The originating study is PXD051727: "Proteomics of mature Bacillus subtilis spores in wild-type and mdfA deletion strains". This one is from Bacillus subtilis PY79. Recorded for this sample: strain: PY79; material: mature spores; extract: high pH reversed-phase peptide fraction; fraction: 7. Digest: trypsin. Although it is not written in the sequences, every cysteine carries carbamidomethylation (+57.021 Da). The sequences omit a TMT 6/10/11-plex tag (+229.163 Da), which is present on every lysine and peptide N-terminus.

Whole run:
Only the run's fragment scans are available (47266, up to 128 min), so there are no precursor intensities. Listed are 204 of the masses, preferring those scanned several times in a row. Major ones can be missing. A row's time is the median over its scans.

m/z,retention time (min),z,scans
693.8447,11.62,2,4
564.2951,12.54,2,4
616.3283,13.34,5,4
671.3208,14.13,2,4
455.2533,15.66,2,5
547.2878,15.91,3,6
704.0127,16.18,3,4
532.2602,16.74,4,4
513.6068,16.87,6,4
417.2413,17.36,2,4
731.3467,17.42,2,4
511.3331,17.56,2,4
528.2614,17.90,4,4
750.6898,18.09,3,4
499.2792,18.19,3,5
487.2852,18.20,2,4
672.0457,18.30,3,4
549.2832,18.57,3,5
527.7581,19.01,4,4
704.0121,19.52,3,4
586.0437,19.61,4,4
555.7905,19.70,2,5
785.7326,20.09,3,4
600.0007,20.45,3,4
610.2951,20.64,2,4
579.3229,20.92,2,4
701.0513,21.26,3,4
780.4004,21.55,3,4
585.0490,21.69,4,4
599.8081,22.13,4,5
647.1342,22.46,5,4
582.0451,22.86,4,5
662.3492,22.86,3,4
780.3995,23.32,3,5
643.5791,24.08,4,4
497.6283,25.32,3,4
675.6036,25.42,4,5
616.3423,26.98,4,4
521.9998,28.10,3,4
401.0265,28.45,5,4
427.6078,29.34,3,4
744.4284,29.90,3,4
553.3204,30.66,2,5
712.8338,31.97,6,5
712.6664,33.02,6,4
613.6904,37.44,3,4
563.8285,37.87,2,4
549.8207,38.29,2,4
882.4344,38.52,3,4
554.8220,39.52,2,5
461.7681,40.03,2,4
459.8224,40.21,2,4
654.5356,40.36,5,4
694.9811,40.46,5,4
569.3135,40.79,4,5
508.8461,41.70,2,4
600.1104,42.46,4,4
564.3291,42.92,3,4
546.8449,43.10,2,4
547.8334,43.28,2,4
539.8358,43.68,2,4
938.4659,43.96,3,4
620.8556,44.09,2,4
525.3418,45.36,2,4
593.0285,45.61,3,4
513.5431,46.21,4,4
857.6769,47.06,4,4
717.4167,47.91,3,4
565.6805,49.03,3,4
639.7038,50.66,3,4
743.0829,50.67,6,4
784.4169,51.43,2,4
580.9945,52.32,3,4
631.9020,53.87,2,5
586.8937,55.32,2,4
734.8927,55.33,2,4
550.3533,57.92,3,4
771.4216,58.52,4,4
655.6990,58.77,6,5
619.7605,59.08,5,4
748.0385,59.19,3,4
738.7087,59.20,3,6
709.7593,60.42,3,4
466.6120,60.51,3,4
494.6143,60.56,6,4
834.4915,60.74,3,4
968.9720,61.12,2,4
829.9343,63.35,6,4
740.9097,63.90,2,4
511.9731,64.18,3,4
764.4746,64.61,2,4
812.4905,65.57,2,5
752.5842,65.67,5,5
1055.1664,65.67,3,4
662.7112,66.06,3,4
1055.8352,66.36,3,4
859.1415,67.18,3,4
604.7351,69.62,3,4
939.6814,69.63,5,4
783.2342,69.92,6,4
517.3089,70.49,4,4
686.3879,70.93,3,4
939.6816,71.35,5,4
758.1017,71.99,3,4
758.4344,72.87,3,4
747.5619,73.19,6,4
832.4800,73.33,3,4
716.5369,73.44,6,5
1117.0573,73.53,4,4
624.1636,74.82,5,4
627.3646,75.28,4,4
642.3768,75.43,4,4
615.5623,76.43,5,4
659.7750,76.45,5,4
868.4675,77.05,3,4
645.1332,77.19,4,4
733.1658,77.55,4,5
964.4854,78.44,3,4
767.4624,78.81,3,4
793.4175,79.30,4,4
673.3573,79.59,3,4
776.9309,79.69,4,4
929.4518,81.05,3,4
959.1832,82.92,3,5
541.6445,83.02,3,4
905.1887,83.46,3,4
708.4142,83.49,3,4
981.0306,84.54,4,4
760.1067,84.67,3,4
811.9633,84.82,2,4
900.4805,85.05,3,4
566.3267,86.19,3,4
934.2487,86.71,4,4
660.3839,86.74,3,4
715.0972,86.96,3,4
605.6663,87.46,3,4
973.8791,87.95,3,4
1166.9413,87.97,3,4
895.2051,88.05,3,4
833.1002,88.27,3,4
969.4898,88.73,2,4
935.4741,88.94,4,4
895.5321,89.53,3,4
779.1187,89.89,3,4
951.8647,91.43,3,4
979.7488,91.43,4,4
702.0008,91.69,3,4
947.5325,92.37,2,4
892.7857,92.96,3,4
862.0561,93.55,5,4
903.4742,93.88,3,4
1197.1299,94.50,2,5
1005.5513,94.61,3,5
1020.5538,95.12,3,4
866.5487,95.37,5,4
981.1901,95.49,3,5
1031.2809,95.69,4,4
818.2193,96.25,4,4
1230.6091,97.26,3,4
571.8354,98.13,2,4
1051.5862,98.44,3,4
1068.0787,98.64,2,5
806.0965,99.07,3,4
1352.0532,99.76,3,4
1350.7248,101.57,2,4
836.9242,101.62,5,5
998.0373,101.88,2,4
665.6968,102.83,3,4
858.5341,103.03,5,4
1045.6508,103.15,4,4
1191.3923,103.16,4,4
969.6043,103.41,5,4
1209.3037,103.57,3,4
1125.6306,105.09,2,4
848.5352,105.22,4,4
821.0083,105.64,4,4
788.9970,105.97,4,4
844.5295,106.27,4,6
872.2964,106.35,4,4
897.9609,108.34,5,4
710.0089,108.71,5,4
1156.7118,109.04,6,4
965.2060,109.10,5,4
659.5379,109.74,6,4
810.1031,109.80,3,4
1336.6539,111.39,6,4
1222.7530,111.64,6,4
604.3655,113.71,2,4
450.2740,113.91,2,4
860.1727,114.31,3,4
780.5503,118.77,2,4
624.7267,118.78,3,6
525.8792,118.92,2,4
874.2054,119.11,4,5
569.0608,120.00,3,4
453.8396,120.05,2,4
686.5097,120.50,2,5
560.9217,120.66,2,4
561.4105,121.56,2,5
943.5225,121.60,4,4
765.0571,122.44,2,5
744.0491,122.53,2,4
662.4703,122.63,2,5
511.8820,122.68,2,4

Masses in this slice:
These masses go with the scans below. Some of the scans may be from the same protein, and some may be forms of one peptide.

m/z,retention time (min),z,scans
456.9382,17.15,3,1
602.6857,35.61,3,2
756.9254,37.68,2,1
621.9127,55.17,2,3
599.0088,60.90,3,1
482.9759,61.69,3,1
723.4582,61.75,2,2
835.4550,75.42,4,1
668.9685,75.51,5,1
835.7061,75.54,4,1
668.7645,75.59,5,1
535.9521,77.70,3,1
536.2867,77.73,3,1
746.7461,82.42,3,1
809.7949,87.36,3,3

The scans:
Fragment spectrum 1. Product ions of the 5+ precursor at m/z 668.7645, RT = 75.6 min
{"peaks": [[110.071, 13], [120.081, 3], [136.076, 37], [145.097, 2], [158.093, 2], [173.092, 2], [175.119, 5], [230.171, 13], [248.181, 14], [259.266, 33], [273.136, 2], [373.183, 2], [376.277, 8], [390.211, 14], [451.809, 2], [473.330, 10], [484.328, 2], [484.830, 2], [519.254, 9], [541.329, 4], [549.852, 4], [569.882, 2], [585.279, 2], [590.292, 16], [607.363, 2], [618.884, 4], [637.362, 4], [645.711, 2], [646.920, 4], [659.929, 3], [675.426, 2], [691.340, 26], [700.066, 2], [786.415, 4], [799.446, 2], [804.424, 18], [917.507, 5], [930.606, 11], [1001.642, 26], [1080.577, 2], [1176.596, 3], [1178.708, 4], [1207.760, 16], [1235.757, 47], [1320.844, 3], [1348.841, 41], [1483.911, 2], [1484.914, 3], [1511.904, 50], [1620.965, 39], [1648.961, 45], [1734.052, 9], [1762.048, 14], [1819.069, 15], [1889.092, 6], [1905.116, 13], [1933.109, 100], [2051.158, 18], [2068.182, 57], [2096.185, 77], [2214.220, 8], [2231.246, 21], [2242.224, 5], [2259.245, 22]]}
Identified fragments: [(110.07, "imm H"), (136.08, "imm Y"), (145.10, "int(TA-CO)"), (158.09, "y1-NH3"), (173.09, "int(TA)"), (175.12, "y1"), (230.17, "cleaved tag"), (373.18, "y4-NH3"), (390.21, "y4"), (519.25, "y5"), (549.85, "b6++"), (590.29, "y6"), (691.34, "y7"), (786.42, "y8-H2O"), (804.42, "y8"), (917.51, "y9"), (930.61, "b4"), (1001.64, "b5"), (1080.58, "y10"), (1207.76, "a7"), (1235.76, "b7"), (1320.84, "a8"), (1348.84, "b8"), (1483.91, "a9"), (1484.91, "a9 M+1"), (1511.90, "b9"), (1620.97, "a10"), (1648.96, "b10"), (1734.05, "a11"), (1762.05, "b11"), (1819.07, "b12"), (1905.12, "a13"), (1933.11, "b13"), (2068.18, "a14"), (2096.19, "b14"), (2231.25, "a15"), (2242.22, "b15-NH3"), (2259.25, "b15")]
Putative IDs:
* KLTEAPHLYHIGNYYYLLTAEGGTR at M+1 (confidence 98%)

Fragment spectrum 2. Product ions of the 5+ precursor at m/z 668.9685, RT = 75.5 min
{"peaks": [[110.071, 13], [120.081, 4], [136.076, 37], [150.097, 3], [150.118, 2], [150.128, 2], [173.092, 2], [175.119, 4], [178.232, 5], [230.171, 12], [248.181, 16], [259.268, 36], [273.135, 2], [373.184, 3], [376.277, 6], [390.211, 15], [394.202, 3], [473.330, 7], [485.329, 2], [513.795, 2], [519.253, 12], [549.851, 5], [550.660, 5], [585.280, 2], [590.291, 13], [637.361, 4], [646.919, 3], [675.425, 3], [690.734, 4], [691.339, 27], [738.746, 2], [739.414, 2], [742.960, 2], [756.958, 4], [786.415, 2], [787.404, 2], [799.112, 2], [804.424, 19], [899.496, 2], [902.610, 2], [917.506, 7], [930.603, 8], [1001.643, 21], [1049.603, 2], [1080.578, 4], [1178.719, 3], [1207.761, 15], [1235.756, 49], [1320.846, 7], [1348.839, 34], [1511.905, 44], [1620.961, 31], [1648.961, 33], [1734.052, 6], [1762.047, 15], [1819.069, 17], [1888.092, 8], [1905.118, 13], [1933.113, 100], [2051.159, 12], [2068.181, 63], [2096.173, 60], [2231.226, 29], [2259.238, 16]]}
Identified fragments: [(110.07, "imm H"), (136.08, "imm Y"), (173.09, "int(TA)"), (175.12, "y1"), (230.17, "cleaved tag"), (373.18, "y4-NH3"), (390.21, "y4"), (394.20, "y8-NH3++"), (519.25, "y5"), (549.85, "b6++"), (590.29, "y6"), (691.34, "y7"), (786.42, "y8-H2O"), (787.40, "y8-NH3"), (804.42, "y8"), (899.50, "y9-H2O"), (902.61, "a4"), (917.51, "y9"), (930.60, "b4"), (1001.64, "b5"), (1080.58, "y10"), (1207.76, "a7"), (1235.76, "b7"), (1320.85, "a8"), (1348.84, "b8"), (1511.91, "b9"), (1620.96, "a10"), (1648.96, "b10"), (1734.05, "a11"), (1762.05, "b11"), (1819.07, "b12"), (1905.12, "a13"), (1933.11, "b13"), (2068.18, "a14"), (2096.17, "b14"), (2259.24, "b15")]
Putative IDs:
* KLTEAPHLYHIGNYYYLLTAEGGTR at M+2 (confidence 99%)

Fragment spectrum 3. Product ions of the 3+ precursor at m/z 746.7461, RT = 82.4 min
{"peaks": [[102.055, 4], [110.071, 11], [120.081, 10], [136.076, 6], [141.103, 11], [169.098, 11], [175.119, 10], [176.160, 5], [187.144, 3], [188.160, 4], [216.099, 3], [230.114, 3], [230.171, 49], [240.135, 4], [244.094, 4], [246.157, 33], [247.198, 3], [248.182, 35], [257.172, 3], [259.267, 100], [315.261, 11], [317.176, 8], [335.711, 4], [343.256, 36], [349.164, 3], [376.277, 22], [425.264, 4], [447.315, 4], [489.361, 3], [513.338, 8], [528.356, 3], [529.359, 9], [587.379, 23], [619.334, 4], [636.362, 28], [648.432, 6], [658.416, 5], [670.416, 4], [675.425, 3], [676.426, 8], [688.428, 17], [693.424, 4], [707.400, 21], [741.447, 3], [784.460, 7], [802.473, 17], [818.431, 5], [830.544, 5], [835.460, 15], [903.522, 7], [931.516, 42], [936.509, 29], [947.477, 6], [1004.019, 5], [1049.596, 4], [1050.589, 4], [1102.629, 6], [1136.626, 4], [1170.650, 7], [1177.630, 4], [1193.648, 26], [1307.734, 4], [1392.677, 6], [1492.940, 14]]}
Identified fragments: [(102.06, "imm E"), (110.07, "imm H"), (120.08, "imm F"), (141.10, "int(AP-CO)"), (169.10, "int(AP)"), (175.12, "y1"), (216.10, "int(TN)"), (230.11, "int(TQ)"), (230.17, "cleaved tag"), (244.09, "int(NE)"), (315.26, "a1"), (343.26, "b1"), (349.16, "int(PNH)"), (425.26, "y3"), (587.38, "b3"), (619.33, "y5-NH3"), (636.36, "y5"), (670.42, "b4-H2O"), (688.43, "b4"), (707.40, "y6"), (784.46, "b5-H2O"), (802.47, "b5"), (818.43, "y7-NH3"), (835.46, "y7"), (903.52, "a6"), (931.52, "b6"), (936.51, "y8"), (1049.60, "y9"), (1136.63, "y10"), (1170.65, "b9-H2O"), (1193.65, "y11")]
Putative IDs:
* IPFTNELGSLTQAPNHLR at M+1 (confidence 99%)

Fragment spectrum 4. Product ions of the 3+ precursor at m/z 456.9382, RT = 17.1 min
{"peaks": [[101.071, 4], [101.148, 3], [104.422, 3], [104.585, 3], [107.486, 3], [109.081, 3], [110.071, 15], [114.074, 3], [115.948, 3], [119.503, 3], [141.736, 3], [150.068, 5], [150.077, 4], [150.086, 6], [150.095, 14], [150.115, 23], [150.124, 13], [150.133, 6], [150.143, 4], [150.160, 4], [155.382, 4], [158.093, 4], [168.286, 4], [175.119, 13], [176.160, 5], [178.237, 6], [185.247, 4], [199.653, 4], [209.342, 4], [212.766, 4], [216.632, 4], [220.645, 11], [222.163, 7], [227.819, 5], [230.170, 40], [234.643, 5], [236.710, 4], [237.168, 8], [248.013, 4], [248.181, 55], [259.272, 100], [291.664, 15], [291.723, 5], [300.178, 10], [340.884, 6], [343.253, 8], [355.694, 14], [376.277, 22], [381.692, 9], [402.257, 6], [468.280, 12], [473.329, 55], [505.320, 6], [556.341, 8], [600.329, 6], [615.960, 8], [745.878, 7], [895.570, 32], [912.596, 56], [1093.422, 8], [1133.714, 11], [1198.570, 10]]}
Identified fragments: [(101.07, "imm Q"), (110.07, "imm H"), (230.17, "cleaved tag"), (234.64, "b2++"), (237.17, "y2++"), (291.66, "b3++"), (355.69, "b4++"), (376.28, "y1"), (468.28, "b2"), (473.33, "y2")]
Putative IDs:
* THNQSVPK (confidence 90%)

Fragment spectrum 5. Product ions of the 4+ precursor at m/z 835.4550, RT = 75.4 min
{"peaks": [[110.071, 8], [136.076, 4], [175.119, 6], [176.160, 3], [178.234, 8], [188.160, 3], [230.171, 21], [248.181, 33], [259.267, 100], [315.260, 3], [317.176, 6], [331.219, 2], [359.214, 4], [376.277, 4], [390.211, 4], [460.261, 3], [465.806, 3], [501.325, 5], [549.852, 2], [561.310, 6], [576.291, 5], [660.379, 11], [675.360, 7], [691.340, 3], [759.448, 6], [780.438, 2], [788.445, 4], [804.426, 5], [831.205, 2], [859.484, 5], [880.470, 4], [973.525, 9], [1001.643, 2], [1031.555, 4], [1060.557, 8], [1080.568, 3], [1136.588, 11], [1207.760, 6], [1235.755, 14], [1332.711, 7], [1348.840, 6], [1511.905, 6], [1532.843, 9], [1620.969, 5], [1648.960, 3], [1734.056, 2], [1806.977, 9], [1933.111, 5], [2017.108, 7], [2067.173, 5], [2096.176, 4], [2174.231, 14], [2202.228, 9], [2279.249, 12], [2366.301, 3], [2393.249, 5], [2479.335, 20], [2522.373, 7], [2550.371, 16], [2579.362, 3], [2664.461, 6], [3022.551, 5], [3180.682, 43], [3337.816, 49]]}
Identified fragments: [(110.07, "imm H"), (136.08, "imm Y"), (175.12, "y1"), (230.17, "cleaved tag"), (390.21, "y4"), (465.81, "b4++"), (501.33, "b5++"), (549.85, "b6++"), (691.34, "y7"), (804.43, "y8"), (831.21, "precursor-NH3++++"), (1001.64, "b5"), (1080.57, "y10"), (1207.76, "a7"), (1235.76, "b7"), (1348.84, "b8"), (1511.91, "b9"), (1620.97, "a10"), (1648.96, "b10"), (1933.11, "b13"), (2096.18, "b14")]
Putative IDs:
* KLTEAPHLYHIGNYYYLLTAEGGTR (confidence 90%)

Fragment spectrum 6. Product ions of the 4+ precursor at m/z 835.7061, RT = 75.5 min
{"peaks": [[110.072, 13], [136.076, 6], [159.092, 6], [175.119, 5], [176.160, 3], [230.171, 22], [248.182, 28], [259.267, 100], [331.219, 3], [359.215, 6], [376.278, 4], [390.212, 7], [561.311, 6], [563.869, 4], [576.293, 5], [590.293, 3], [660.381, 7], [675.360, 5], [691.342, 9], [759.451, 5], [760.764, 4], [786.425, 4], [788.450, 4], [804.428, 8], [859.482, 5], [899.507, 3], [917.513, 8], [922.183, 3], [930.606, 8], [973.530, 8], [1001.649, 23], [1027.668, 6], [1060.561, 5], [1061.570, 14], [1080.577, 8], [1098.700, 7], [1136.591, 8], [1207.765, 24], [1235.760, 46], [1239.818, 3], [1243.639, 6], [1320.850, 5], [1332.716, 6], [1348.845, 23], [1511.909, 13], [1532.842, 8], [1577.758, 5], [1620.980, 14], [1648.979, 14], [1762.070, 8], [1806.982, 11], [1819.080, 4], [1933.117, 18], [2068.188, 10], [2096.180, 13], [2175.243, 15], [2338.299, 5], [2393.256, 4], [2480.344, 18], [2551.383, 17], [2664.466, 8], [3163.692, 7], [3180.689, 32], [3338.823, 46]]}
Identified fragments: [(110.07, "imm H"), (136.08, "imm Y"), (175.12, "y1"), (230.17, "cleaved tag"), (390.21, "y4"), (590.29, "y6"), (691.34, "y7"), (804.43, "y8"), (899.51, "y9-H2O"), (917.51, "y9"), (930.61, "b4"), (1001.65, "b5"), (1080.58, "y10"), (1098.70, "b6"), (1207.77, "a7"), (1235.76, "b7"), (1243.64, "y11"), (1320.85, "a8"), (1348.85, "b8"), (1511.91, "b9"), (1577.76, "y14"), (1620.98, "a10"), (1648.98, "b10"), (1819.08, "b12"), (1933.12, "b13"), (2068.19, "a14"), (2096.18, "b14"), (3338.82, "precursor")]
Putative IDs:
* KLTEAPHLYHIGNYYYLLTAEGGTR at M+1 (confidence 99%)

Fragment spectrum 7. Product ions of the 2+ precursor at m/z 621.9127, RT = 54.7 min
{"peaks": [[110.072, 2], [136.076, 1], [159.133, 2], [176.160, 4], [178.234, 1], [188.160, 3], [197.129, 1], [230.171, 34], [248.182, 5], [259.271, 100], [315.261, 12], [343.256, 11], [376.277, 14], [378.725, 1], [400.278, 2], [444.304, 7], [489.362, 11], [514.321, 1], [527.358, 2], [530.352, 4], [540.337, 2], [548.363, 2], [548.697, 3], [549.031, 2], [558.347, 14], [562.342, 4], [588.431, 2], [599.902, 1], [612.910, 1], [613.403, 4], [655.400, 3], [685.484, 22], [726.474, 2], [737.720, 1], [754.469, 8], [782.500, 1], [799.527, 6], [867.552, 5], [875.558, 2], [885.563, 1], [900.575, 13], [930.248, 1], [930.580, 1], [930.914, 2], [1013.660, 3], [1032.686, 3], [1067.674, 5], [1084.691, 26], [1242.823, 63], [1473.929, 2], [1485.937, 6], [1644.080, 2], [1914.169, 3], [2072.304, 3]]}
Identified fragments: [(230.17, "cleaved tag"), (315.26, "a1"), (343.26, "b1"), (376.28, "y1"), (444.30, "b2"), (489.36, "y2"), (530.35, "a3"), (540.34, "b3-H2O"), (558.35, "b3"), (588.43, "y3"), (612.91, "precursor-H2O++"), (613.40, "precursor-NH3++"), (655.40, "b4"), (685.48, "y4"), (726.47, "a5"), (754.47, "b5"), (782.50, "y5-NH3"), (799.53, "y5"), (867.55, "b6"), (900.58, "y6"), (1242.82, "precursor")]
Putative IDs:
* ITNPVLK (confidence 99%)

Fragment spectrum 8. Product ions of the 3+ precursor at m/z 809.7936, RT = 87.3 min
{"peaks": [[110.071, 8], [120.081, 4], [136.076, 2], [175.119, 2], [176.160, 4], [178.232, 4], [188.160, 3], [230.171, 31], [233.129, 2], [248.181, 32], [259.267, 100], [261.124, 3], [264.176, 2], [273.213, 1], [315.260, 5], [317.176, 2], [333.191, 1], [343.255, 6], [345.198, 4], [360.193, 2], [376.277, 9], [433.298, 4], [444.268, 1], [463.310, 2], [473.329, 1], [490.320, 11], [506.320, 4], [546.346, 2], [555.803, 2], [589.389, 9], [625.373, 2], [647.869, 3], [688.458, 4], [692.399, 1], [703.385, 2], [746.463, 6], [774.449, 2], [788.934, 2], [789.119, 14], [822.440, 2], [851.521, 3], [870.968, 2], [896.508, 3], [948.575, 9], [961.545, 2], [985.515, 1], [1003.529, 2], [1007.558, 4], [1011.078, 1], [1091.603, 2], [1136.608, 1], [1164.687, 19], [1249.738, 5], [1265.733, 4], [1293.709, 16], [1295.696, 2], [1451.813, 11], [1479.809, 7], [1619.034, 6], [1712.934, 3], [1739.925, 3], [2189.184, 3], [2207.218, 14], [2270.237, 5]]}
Identified fragments: [(136.08, "imm Y"), (230.17, "cleaved tag"), (315.26, "a1"), (343.26, "b1"), (360.19, "int(PYV)"), (376.28, "y1"), (433.30, "y2"), (490.32, "y3"), (506.32, "b2"), (589.39, "y4"), (688.46, "y5"), (692.40, "b3"), (788.93, "b8++"), (822.44, "int(YWKD)"), (851.52, "y6"), (948.58, "y7"), (1164.69, "b5"), (1451.81, "a7"), (1479.81, "b7"), (1739.93, "b9")]
Putative IDs:
* LYWKDEWPYVVGGK (confidence 99%)

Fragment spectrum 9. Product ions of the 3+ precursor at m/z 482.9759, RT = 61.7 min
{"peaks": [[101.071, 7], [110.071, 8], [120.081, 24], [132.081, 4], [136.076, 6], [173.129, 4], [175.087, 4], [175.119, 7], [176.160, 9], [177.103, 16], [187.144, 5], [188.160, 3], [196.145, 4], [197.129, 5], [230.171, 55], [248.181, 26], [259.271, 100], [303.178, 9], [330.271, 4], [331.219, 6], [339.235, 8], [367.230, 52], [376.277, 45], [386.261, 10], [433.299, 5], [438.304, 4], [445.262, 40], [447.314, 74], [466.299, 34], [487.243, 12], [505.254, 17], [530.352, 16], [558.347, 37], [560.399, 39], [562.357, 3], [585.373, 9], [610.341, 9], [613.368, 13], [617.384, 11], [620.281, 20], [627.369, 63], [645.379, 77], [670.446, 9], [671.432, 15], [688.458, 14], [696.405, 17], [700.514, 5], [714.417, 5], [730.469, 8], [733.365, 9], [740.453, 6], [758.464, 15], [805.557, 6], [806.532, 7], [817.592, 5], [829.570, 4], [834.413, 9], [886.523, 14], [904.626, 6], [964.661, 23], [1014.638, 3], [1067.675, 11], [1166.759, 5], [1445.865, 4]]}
Identified fragments: [(101.07, "imm Q"), (230.17, "cleaved tag"), (331.22, "b1"), (376.28, "y1"), (445.26, "b2"), (447.31, "y2"), (530.35, "a3"), (558.35, "b3"), (560.40, "y3"), (617.38, "a4"), (627.37, "b4-H2O"), (645.38, "b4"), (670.45, "y4-H2O"), (671.43, "y4-NH3"), (688.46, "y4"), (730.47, "a5"), (740.45, "b5-H2O"), (758.46, "b5"), (886.52, "b6")]
Putative IDs:
* TNLSIQLAK at M+1 (confidence 99%)

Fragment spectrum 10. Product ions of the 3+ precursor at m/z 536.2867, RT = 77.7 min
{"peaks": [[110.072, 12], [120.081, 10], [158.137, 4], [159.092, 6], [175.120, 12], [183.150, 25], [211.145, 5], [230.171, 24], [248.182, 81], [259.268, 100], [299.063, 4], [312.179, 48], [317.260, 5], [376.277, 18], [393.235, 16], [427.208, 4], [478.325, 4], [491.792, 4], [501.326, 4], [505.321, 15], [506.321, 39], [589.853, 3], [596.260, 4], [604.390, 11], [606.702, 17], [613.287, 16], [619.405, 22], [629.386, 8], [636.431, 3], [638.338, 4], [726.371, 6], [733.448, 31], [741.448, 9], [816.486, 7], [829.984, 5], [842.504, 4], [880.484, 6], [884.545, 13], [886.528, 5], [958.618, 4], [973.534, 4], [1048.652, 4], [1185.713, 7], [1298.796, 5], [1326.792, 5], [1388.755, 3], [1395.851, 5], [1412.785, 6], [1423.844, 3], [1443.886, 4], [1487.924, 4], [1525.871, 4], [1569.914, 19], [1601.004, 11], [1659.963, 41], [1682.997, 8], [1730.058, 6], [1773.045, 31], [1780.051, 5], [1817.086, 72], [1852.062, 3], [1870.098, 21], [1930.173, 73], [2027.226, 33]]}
Identified fragments: [(110.07, "imm H"), (159.09, "imm W"), (175.12, "y1"), (230.17, "cleaved tag"), (312.18, "y2"), (393.24, "b1"), (427.21, "y3"), (478.33, "a2"), (506.32, "b2"), (596.26, "y4-NH3"), (613.29, "y4"), (619.41, "b3"), (726.37, "y5"), (733.45, "b4"), (816.49, "b5-CH4SO"), (880.48, "b5")]
Putative IDs:
* YLLNM(+15.99)LWDHR at M+1 (confidence 99%)

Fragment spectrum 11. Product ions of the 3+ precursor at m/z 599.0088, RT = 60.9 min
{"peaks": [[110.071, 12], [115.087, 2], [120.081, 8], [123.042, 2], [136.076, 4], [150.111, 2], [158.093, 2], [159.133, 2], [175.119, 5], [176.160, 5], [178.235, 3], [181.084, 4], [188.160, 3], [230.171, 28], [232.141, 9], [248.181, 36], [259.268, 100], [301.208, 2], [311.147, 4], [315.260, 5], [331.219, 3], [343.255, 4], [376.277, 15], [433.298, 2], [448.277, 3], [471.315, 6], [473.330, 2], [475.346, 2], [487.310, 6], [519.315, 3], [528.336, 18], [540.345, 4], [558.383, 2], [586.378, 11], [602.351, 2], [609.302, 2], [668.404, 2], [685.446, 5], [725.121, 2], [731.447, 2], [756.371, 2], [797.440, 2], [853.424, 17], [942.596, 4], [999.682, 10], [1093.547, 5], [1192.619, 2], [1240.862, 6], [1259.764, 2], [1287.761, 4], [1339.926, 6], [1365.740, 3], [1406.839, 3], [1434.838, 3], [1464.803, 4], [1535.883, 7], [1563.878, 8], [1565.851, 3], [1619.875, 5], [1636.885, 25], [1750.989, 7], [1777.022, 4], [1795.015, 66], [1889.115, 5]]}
Identified fragments: [(120.08, "imm F"), (158.09, "y1-NH3"), (175.12, "y1"), (230.17, "cleaved tag"), (232.14, "y2"), (331.22, "b1"), (487.31, "b3"), (558.38, "a4"), (586.38, "b4"), (609.30, "y5"), (685.45, "b5"), (756.37, "y6"), (853.42, "y7"), (942.60, "b7"), (1093.55, "y9-NH3"), (1192.62, "y10-NH3"), (1259.76, "a10"), (1287.76, "b10"), (1365.74, "y12"), (1406.84, "a11"), (1434.84, "b11"), (1464.80, "y13"), (1535.88, "a12"), (1563.88, "b12"), (1795.02, "precursor")]
Putative IDs:
* TVGVVTRPFTFEGR (confidence 99%)

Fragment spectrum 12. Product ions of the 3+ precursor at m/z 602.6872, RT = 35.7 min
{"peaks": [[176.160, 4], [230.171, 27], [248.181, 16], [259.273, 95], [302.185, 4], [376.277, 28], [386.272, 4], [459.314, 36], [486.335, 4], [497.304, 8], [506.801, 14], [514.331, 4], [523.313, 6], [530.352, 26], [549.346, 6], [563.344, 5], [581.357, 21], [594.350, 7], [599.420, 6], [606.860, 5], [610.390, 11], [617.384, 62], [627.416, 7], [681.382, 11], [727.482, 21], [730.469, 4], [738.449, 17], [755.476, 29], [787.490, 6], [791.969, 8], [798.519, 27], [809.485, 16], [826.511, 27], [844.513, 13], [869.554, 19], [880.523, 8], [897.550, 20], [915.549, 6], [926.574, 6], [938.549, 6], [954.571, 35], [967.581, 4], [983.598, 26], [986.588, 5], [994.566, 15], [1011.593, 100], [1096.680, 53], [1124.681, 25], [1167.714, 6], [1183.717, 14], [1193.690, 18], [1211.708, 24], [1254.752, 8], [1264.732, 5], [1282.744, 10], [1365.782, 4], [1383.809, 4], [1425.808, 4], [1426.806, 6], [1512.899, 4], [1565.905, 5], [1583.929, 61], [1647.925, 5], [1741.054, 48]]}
Identified fragments: [(230.17, "cleaved tag"), (376.28, "y1"), (386.27, "b1"), (459.31, "y2-CH4SO"), (486.34, "a2"), (497.30, "b2-NH3"), (514.33, "b2"), (523.31, "y2"), (530.35, "y3-CH4SO"), (594.35, "y3"), (599.42, "a3"), (610.39, "b3-NH3"), (617.38, "y4-CH4SO"), (627.42, "b3"), (681.38, "y4"), (727.48, "a4"), (730.47, "y5-CH4SO"), (738.45, "b4-NH3"), (755.48, "b4"), (787.49, "y6-CH4SO"), (798.52, "a5"), (809.49, "b5-NH3"), (826.51, "b5"), (844.51, "y7-CH4SO"), (869.55, "a6"), (880.52, "b6-NH3"), (897.55, "b6"), (915.55, "y8-CH4SO"), (926.57, "a7"), (954.57, "b7"), (983.60, "a8"), (986.59, "y9-CH4SO"), (994.57, "b8-NH3"), (1011.59, "b8"), (1096.68, "a9"), (1124.68, "b9"), (1183.72, "a10"), (1193.69, "b10-H2O"), (1211.71, "b10"), (1254.75, "a11"), (1264.73, "b11-H2O"), (1282.74, "b11"), (1365.78, "b12-CH4SO")]
Putative IDs:
* RQLQAAGGISAM(+15.99)K at M+1 (confidence 99%)

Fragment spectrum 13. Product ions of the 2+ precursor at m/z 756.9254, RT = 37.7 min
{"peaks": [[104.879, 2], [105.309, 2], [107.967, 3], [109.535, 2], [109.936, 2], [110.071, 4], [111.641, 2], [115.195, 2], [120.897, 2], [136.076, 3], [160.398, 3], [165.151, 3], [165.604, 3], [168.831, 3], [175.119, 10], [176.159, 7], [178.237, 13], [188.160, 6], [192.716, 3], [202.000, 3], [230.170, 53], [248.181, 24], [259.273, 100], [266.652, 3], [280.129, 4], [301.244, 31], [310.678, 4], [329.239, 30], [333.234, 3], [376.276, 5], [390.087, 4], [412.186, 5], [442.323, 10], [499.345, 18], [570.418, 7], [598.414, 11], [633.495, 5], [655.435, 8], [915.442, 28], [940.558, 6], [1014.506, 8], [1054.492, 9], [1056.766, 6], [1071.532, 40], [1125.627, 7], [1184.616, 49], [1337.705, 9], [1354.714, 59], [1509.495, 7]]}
Identified fragments: [(175.12, "y1"), (230.17, "cleaved tag"), (301.24, "a1"), (329.24, "b1"), (442.32, "b2"), (499.35, "b3"), (570.42, "a4"), (598.41, "b4"), (655.44, "b5"), (915.44, "y10"), (1014.51, "y11"), (1071.53, "y12"), (1125.63, "b11"), (1184.62, "y13")]
Putative IDs:
* VIGVGGGGNNAVNR (confidence 99%)

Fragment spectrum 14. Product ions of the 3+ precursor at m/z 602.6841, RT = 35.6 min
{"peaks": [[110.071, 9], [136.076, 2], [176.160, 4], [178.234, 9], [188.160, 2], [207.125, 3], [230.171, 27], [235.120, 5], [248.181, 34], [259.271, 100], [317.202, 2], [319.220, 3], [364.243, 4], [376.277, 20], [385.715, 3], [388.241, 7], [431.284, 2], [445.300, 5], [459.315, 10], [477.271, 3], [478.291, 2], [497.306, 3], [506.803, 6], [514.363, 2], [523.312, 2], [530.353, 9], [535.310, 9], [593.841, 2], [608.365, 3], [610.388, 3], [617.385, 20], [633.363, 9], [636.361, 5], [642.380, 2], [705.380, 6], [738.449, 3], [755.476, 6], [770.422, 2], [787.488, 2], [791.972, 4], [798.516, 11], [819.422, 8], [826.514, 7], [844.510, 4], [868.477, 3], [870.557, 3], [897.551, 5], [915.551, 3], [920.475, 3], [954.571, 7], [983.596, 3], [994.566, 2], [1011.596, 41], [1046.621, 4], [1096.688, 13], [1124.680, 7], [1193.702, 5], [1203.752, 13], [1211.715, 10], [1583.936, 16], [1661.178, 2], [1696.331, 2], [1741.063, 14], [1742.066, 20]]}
Identified fragments: [(230.17, "cleaved tag"), (376.28, "y1"), (459.32, "y2-CH4SO"), (497.31, "b2-NH3"), (523.31, "y2"), (530.35, "y3-CH4SO"), (610.39, "b3-NH3"), (617.39, "y4-CH4SO"), (633.36, "b11-NH3++"), (738.45, "b4-NH3"), (755.48, "b4"), (787.49, "y6-CH4SO"), (798.52, "a5"), (826.51, "b5"), (844.51, "y7-CH4SO"), (897.55, "b6"), (915.55, "y8-CH4SO"), (954.57, "b7"), (983.60, "a8"), (994.57, "b8-NH3"), (1011.60, "b8"), (1096.69, "a9"), (1124.68, "b9"), (1193.70, "b10-H2O"), (1211.72, "b10")]
Putative IDs:
* RQLQAAGGISAM(+15.99)K at M+1 (confidence 99%)

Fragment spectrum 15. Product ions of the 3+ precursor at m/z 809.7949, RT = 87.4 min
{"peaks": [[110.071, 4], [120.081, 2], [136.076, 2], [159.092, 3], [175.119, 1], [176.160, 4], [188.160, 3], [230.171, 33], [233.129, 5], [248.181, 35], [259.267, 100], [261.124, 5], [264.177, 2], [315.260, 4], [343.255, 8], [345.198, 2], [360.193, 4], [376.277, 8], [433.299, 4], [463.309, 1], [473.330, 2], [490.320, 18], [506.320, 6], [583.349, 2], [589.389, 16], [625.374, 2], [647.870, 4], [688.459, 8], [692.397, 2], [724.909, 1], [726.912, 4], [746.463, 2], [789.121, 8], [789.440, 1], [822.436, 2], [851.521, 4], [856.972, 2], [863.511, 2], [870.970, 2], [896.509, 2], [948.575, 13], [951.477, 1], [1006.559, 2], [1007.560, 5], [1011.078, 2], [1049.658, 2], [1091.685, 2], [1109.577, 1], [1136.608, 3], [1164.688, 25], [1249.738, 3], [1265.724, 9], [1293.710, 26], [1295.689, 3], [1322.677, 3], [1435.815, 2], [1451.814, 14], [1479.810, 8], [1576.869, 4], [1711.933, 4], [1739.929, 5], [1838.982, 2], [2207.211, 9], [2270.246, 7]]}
The same precursor as scan 8 and at about the same time. The peaks in common include scan 8's b9, y1, y2, y3, y4, y5, y6 and y7.
Identified fragments: [(136.08, "imm Y"), (159.09, "imm W"), (230.17, "cleaved tag"), (315.26, "a1"), (343.26, "b1"), (360.19, "int(PYV)"), (376.28, "y1"), (433.30, "y2"), (490.32, "y3"), (506.32, "b2"), (589.39, "y4"), (688.46, "y5"), (692.40, "b3"), (822.44, "int(YWKD)"), (851.52, "y6"), (948.58, "y7"), (1049.66, "b4"), (1164.69, "b5"), (1451.81, "a7"), (1479.81, "b7"), (1576.87, "b8"), (1711.93, "a9"), (1739.93, "b9"), (1838.98, "b10")]
Putative IDs:
* LYWKDEWPYVVGGK (confidence 99%)

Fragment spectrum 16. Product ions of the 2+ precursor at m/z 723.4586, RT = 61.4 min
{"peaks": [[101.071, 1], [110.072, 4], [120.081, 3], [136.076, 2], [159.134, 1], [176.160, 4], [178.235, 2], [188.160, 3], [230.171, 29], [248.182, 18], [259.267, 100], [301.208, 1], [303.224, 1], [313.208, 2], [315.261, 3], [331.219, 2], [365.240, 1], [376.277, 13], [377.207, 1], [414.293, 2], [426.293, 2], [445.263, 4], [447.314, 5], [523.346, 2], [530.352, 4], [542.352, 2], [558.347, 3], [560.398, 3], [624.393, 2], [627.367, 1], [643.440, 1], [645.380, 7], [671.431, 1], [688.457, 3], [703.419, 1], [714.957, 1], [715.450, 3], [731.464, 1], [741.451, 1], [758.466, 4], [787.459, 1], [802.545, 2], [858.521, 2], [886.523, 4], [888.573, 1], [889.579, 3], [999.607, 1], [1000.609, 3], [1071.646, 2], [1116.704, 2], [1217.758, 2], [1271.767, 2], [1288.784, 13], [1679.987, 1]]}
Identified fragments: [(101.07, "imm Q"), (230.17, "cleaved tag"), (303.22, "a1"), (331.22, "b1"), (376.28, "y1"), (445.26, "b2"), (447.31, "y2"), (530.35, "a3"), (558.35, "b3"), (560.40, "y3"), (627.37, "b4-H2O"), (645.38, "b4"), (671.43, "y4-NH3"), (688.46, "y4"), (758.47, "b5"), (886.52, "b6"), (888.57, "y6"), (999.61, "b7")]
Putative IDs:
* TNLSIQLAK (confidence 99%)

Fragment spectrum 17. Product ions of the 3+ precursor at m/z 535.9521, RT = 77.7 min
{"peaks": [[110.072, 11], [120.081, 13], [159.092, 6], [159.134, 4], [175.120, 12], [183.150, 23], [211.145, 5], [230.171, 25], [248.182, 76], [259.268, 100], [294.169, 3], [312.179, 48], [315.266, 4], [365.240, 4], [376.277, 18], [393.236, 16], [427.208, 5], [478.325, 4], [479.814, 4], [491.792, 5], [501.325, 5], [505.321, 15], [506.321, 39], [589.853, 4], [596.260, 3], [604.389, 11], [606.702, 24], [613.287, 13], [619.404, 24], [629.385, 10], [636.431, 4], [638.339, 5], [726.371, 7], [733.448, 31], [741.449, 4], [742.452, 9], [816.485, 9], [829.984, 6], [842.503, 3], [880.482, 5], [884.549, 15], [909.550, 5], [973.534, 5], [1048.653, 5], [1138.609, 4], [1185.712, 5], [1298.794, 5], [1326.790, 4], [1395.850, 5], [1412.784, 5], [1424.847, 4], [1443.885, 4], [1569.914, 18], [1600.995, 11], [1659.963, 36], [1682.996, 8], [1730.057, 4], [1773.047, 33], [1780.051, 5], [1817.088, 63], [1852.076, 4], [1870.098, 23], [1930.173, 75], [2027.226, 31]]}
Identified fragments: [(110.07, "imm H"), (159.09, "imm W"), (175.12, "y1"), (230.17, "cleaved tag"), (294.17, "y2-H2O"), (312.18, "y2"), (365.24, "a1"), (393.24, "b1"), (427.21, "y3"), (478.33, "a2"), (506.32, "b2"), (596.26, "y4-NH3"), (613.29, "y4"), (619.40, "b3"), (726.37, "y5"), (733.45, "b4"), (816.49, "b5-CH4SO"), (880.48, "b5")]
Putative IDs:
* YLLNM(+15.99)LWDHR (confidence 99%)

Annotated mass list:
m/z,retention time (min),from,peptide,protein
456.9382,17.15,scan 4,THNQSVPK,ftsZ
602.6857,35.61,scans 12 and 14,RQLQAAGGISAM(+15.99)K at M+1,ftsZ
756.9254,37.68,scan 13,VIGVGGGGNNAVNR,ftsZ
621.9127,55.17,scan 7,ITNPVLK,xynB
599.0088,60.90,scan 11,TVGVVTRPFTFEGR,ftsZ
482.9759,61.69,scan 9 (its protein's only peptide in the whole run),TNLSIQLAK at M+1,miaA (rests on one peptide)
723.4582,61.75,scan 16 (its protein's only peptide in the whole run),TNLSIQLAK,miaA (rests on one peptide)
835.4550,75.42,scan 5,KLTEAPHLYHIGNYYYLLTAEGGTR,xynB
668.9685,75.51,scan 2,KLTEAPHLYHIGNYYYLLTAEGGTR at M+2,xynB
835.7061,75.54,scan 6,KLTEAPHLYHIGNYYYLLTAEGGTR at M+1,xynB
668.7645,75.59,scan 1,KLTEAPHLYHIGNYYYLLTAEGGTR at M+1,xynB
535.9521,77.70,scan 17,YLLNM(+15.99)LWDHR,xynB
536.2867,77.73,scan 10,YLLNM(+15.99)LWDHR at M+1,xynB
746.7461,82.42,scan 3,IPFTNELGSLTQAPNHLR at M+1,xynB
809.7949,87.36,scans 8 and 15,LYWKDEWPYVVGGK,xynB

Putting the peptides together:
- Scans 1, 2, 3, 5, 6, 7, 8, 10, 15 and 17: 5 peptides of Beta-xylosidase (xynB, P94489). These scans cover residues 3-9, 139-148, 183-207, 294-307 and 347-364 of its 533 residues.
- Scans 4, 11, 12, 13 and 14: 4 peptides of Cell division protein FtsZ (ftsZ, P17865). These scans cover residues 16-29, 128-141, 143-155 and 336-343 of its 382 residues.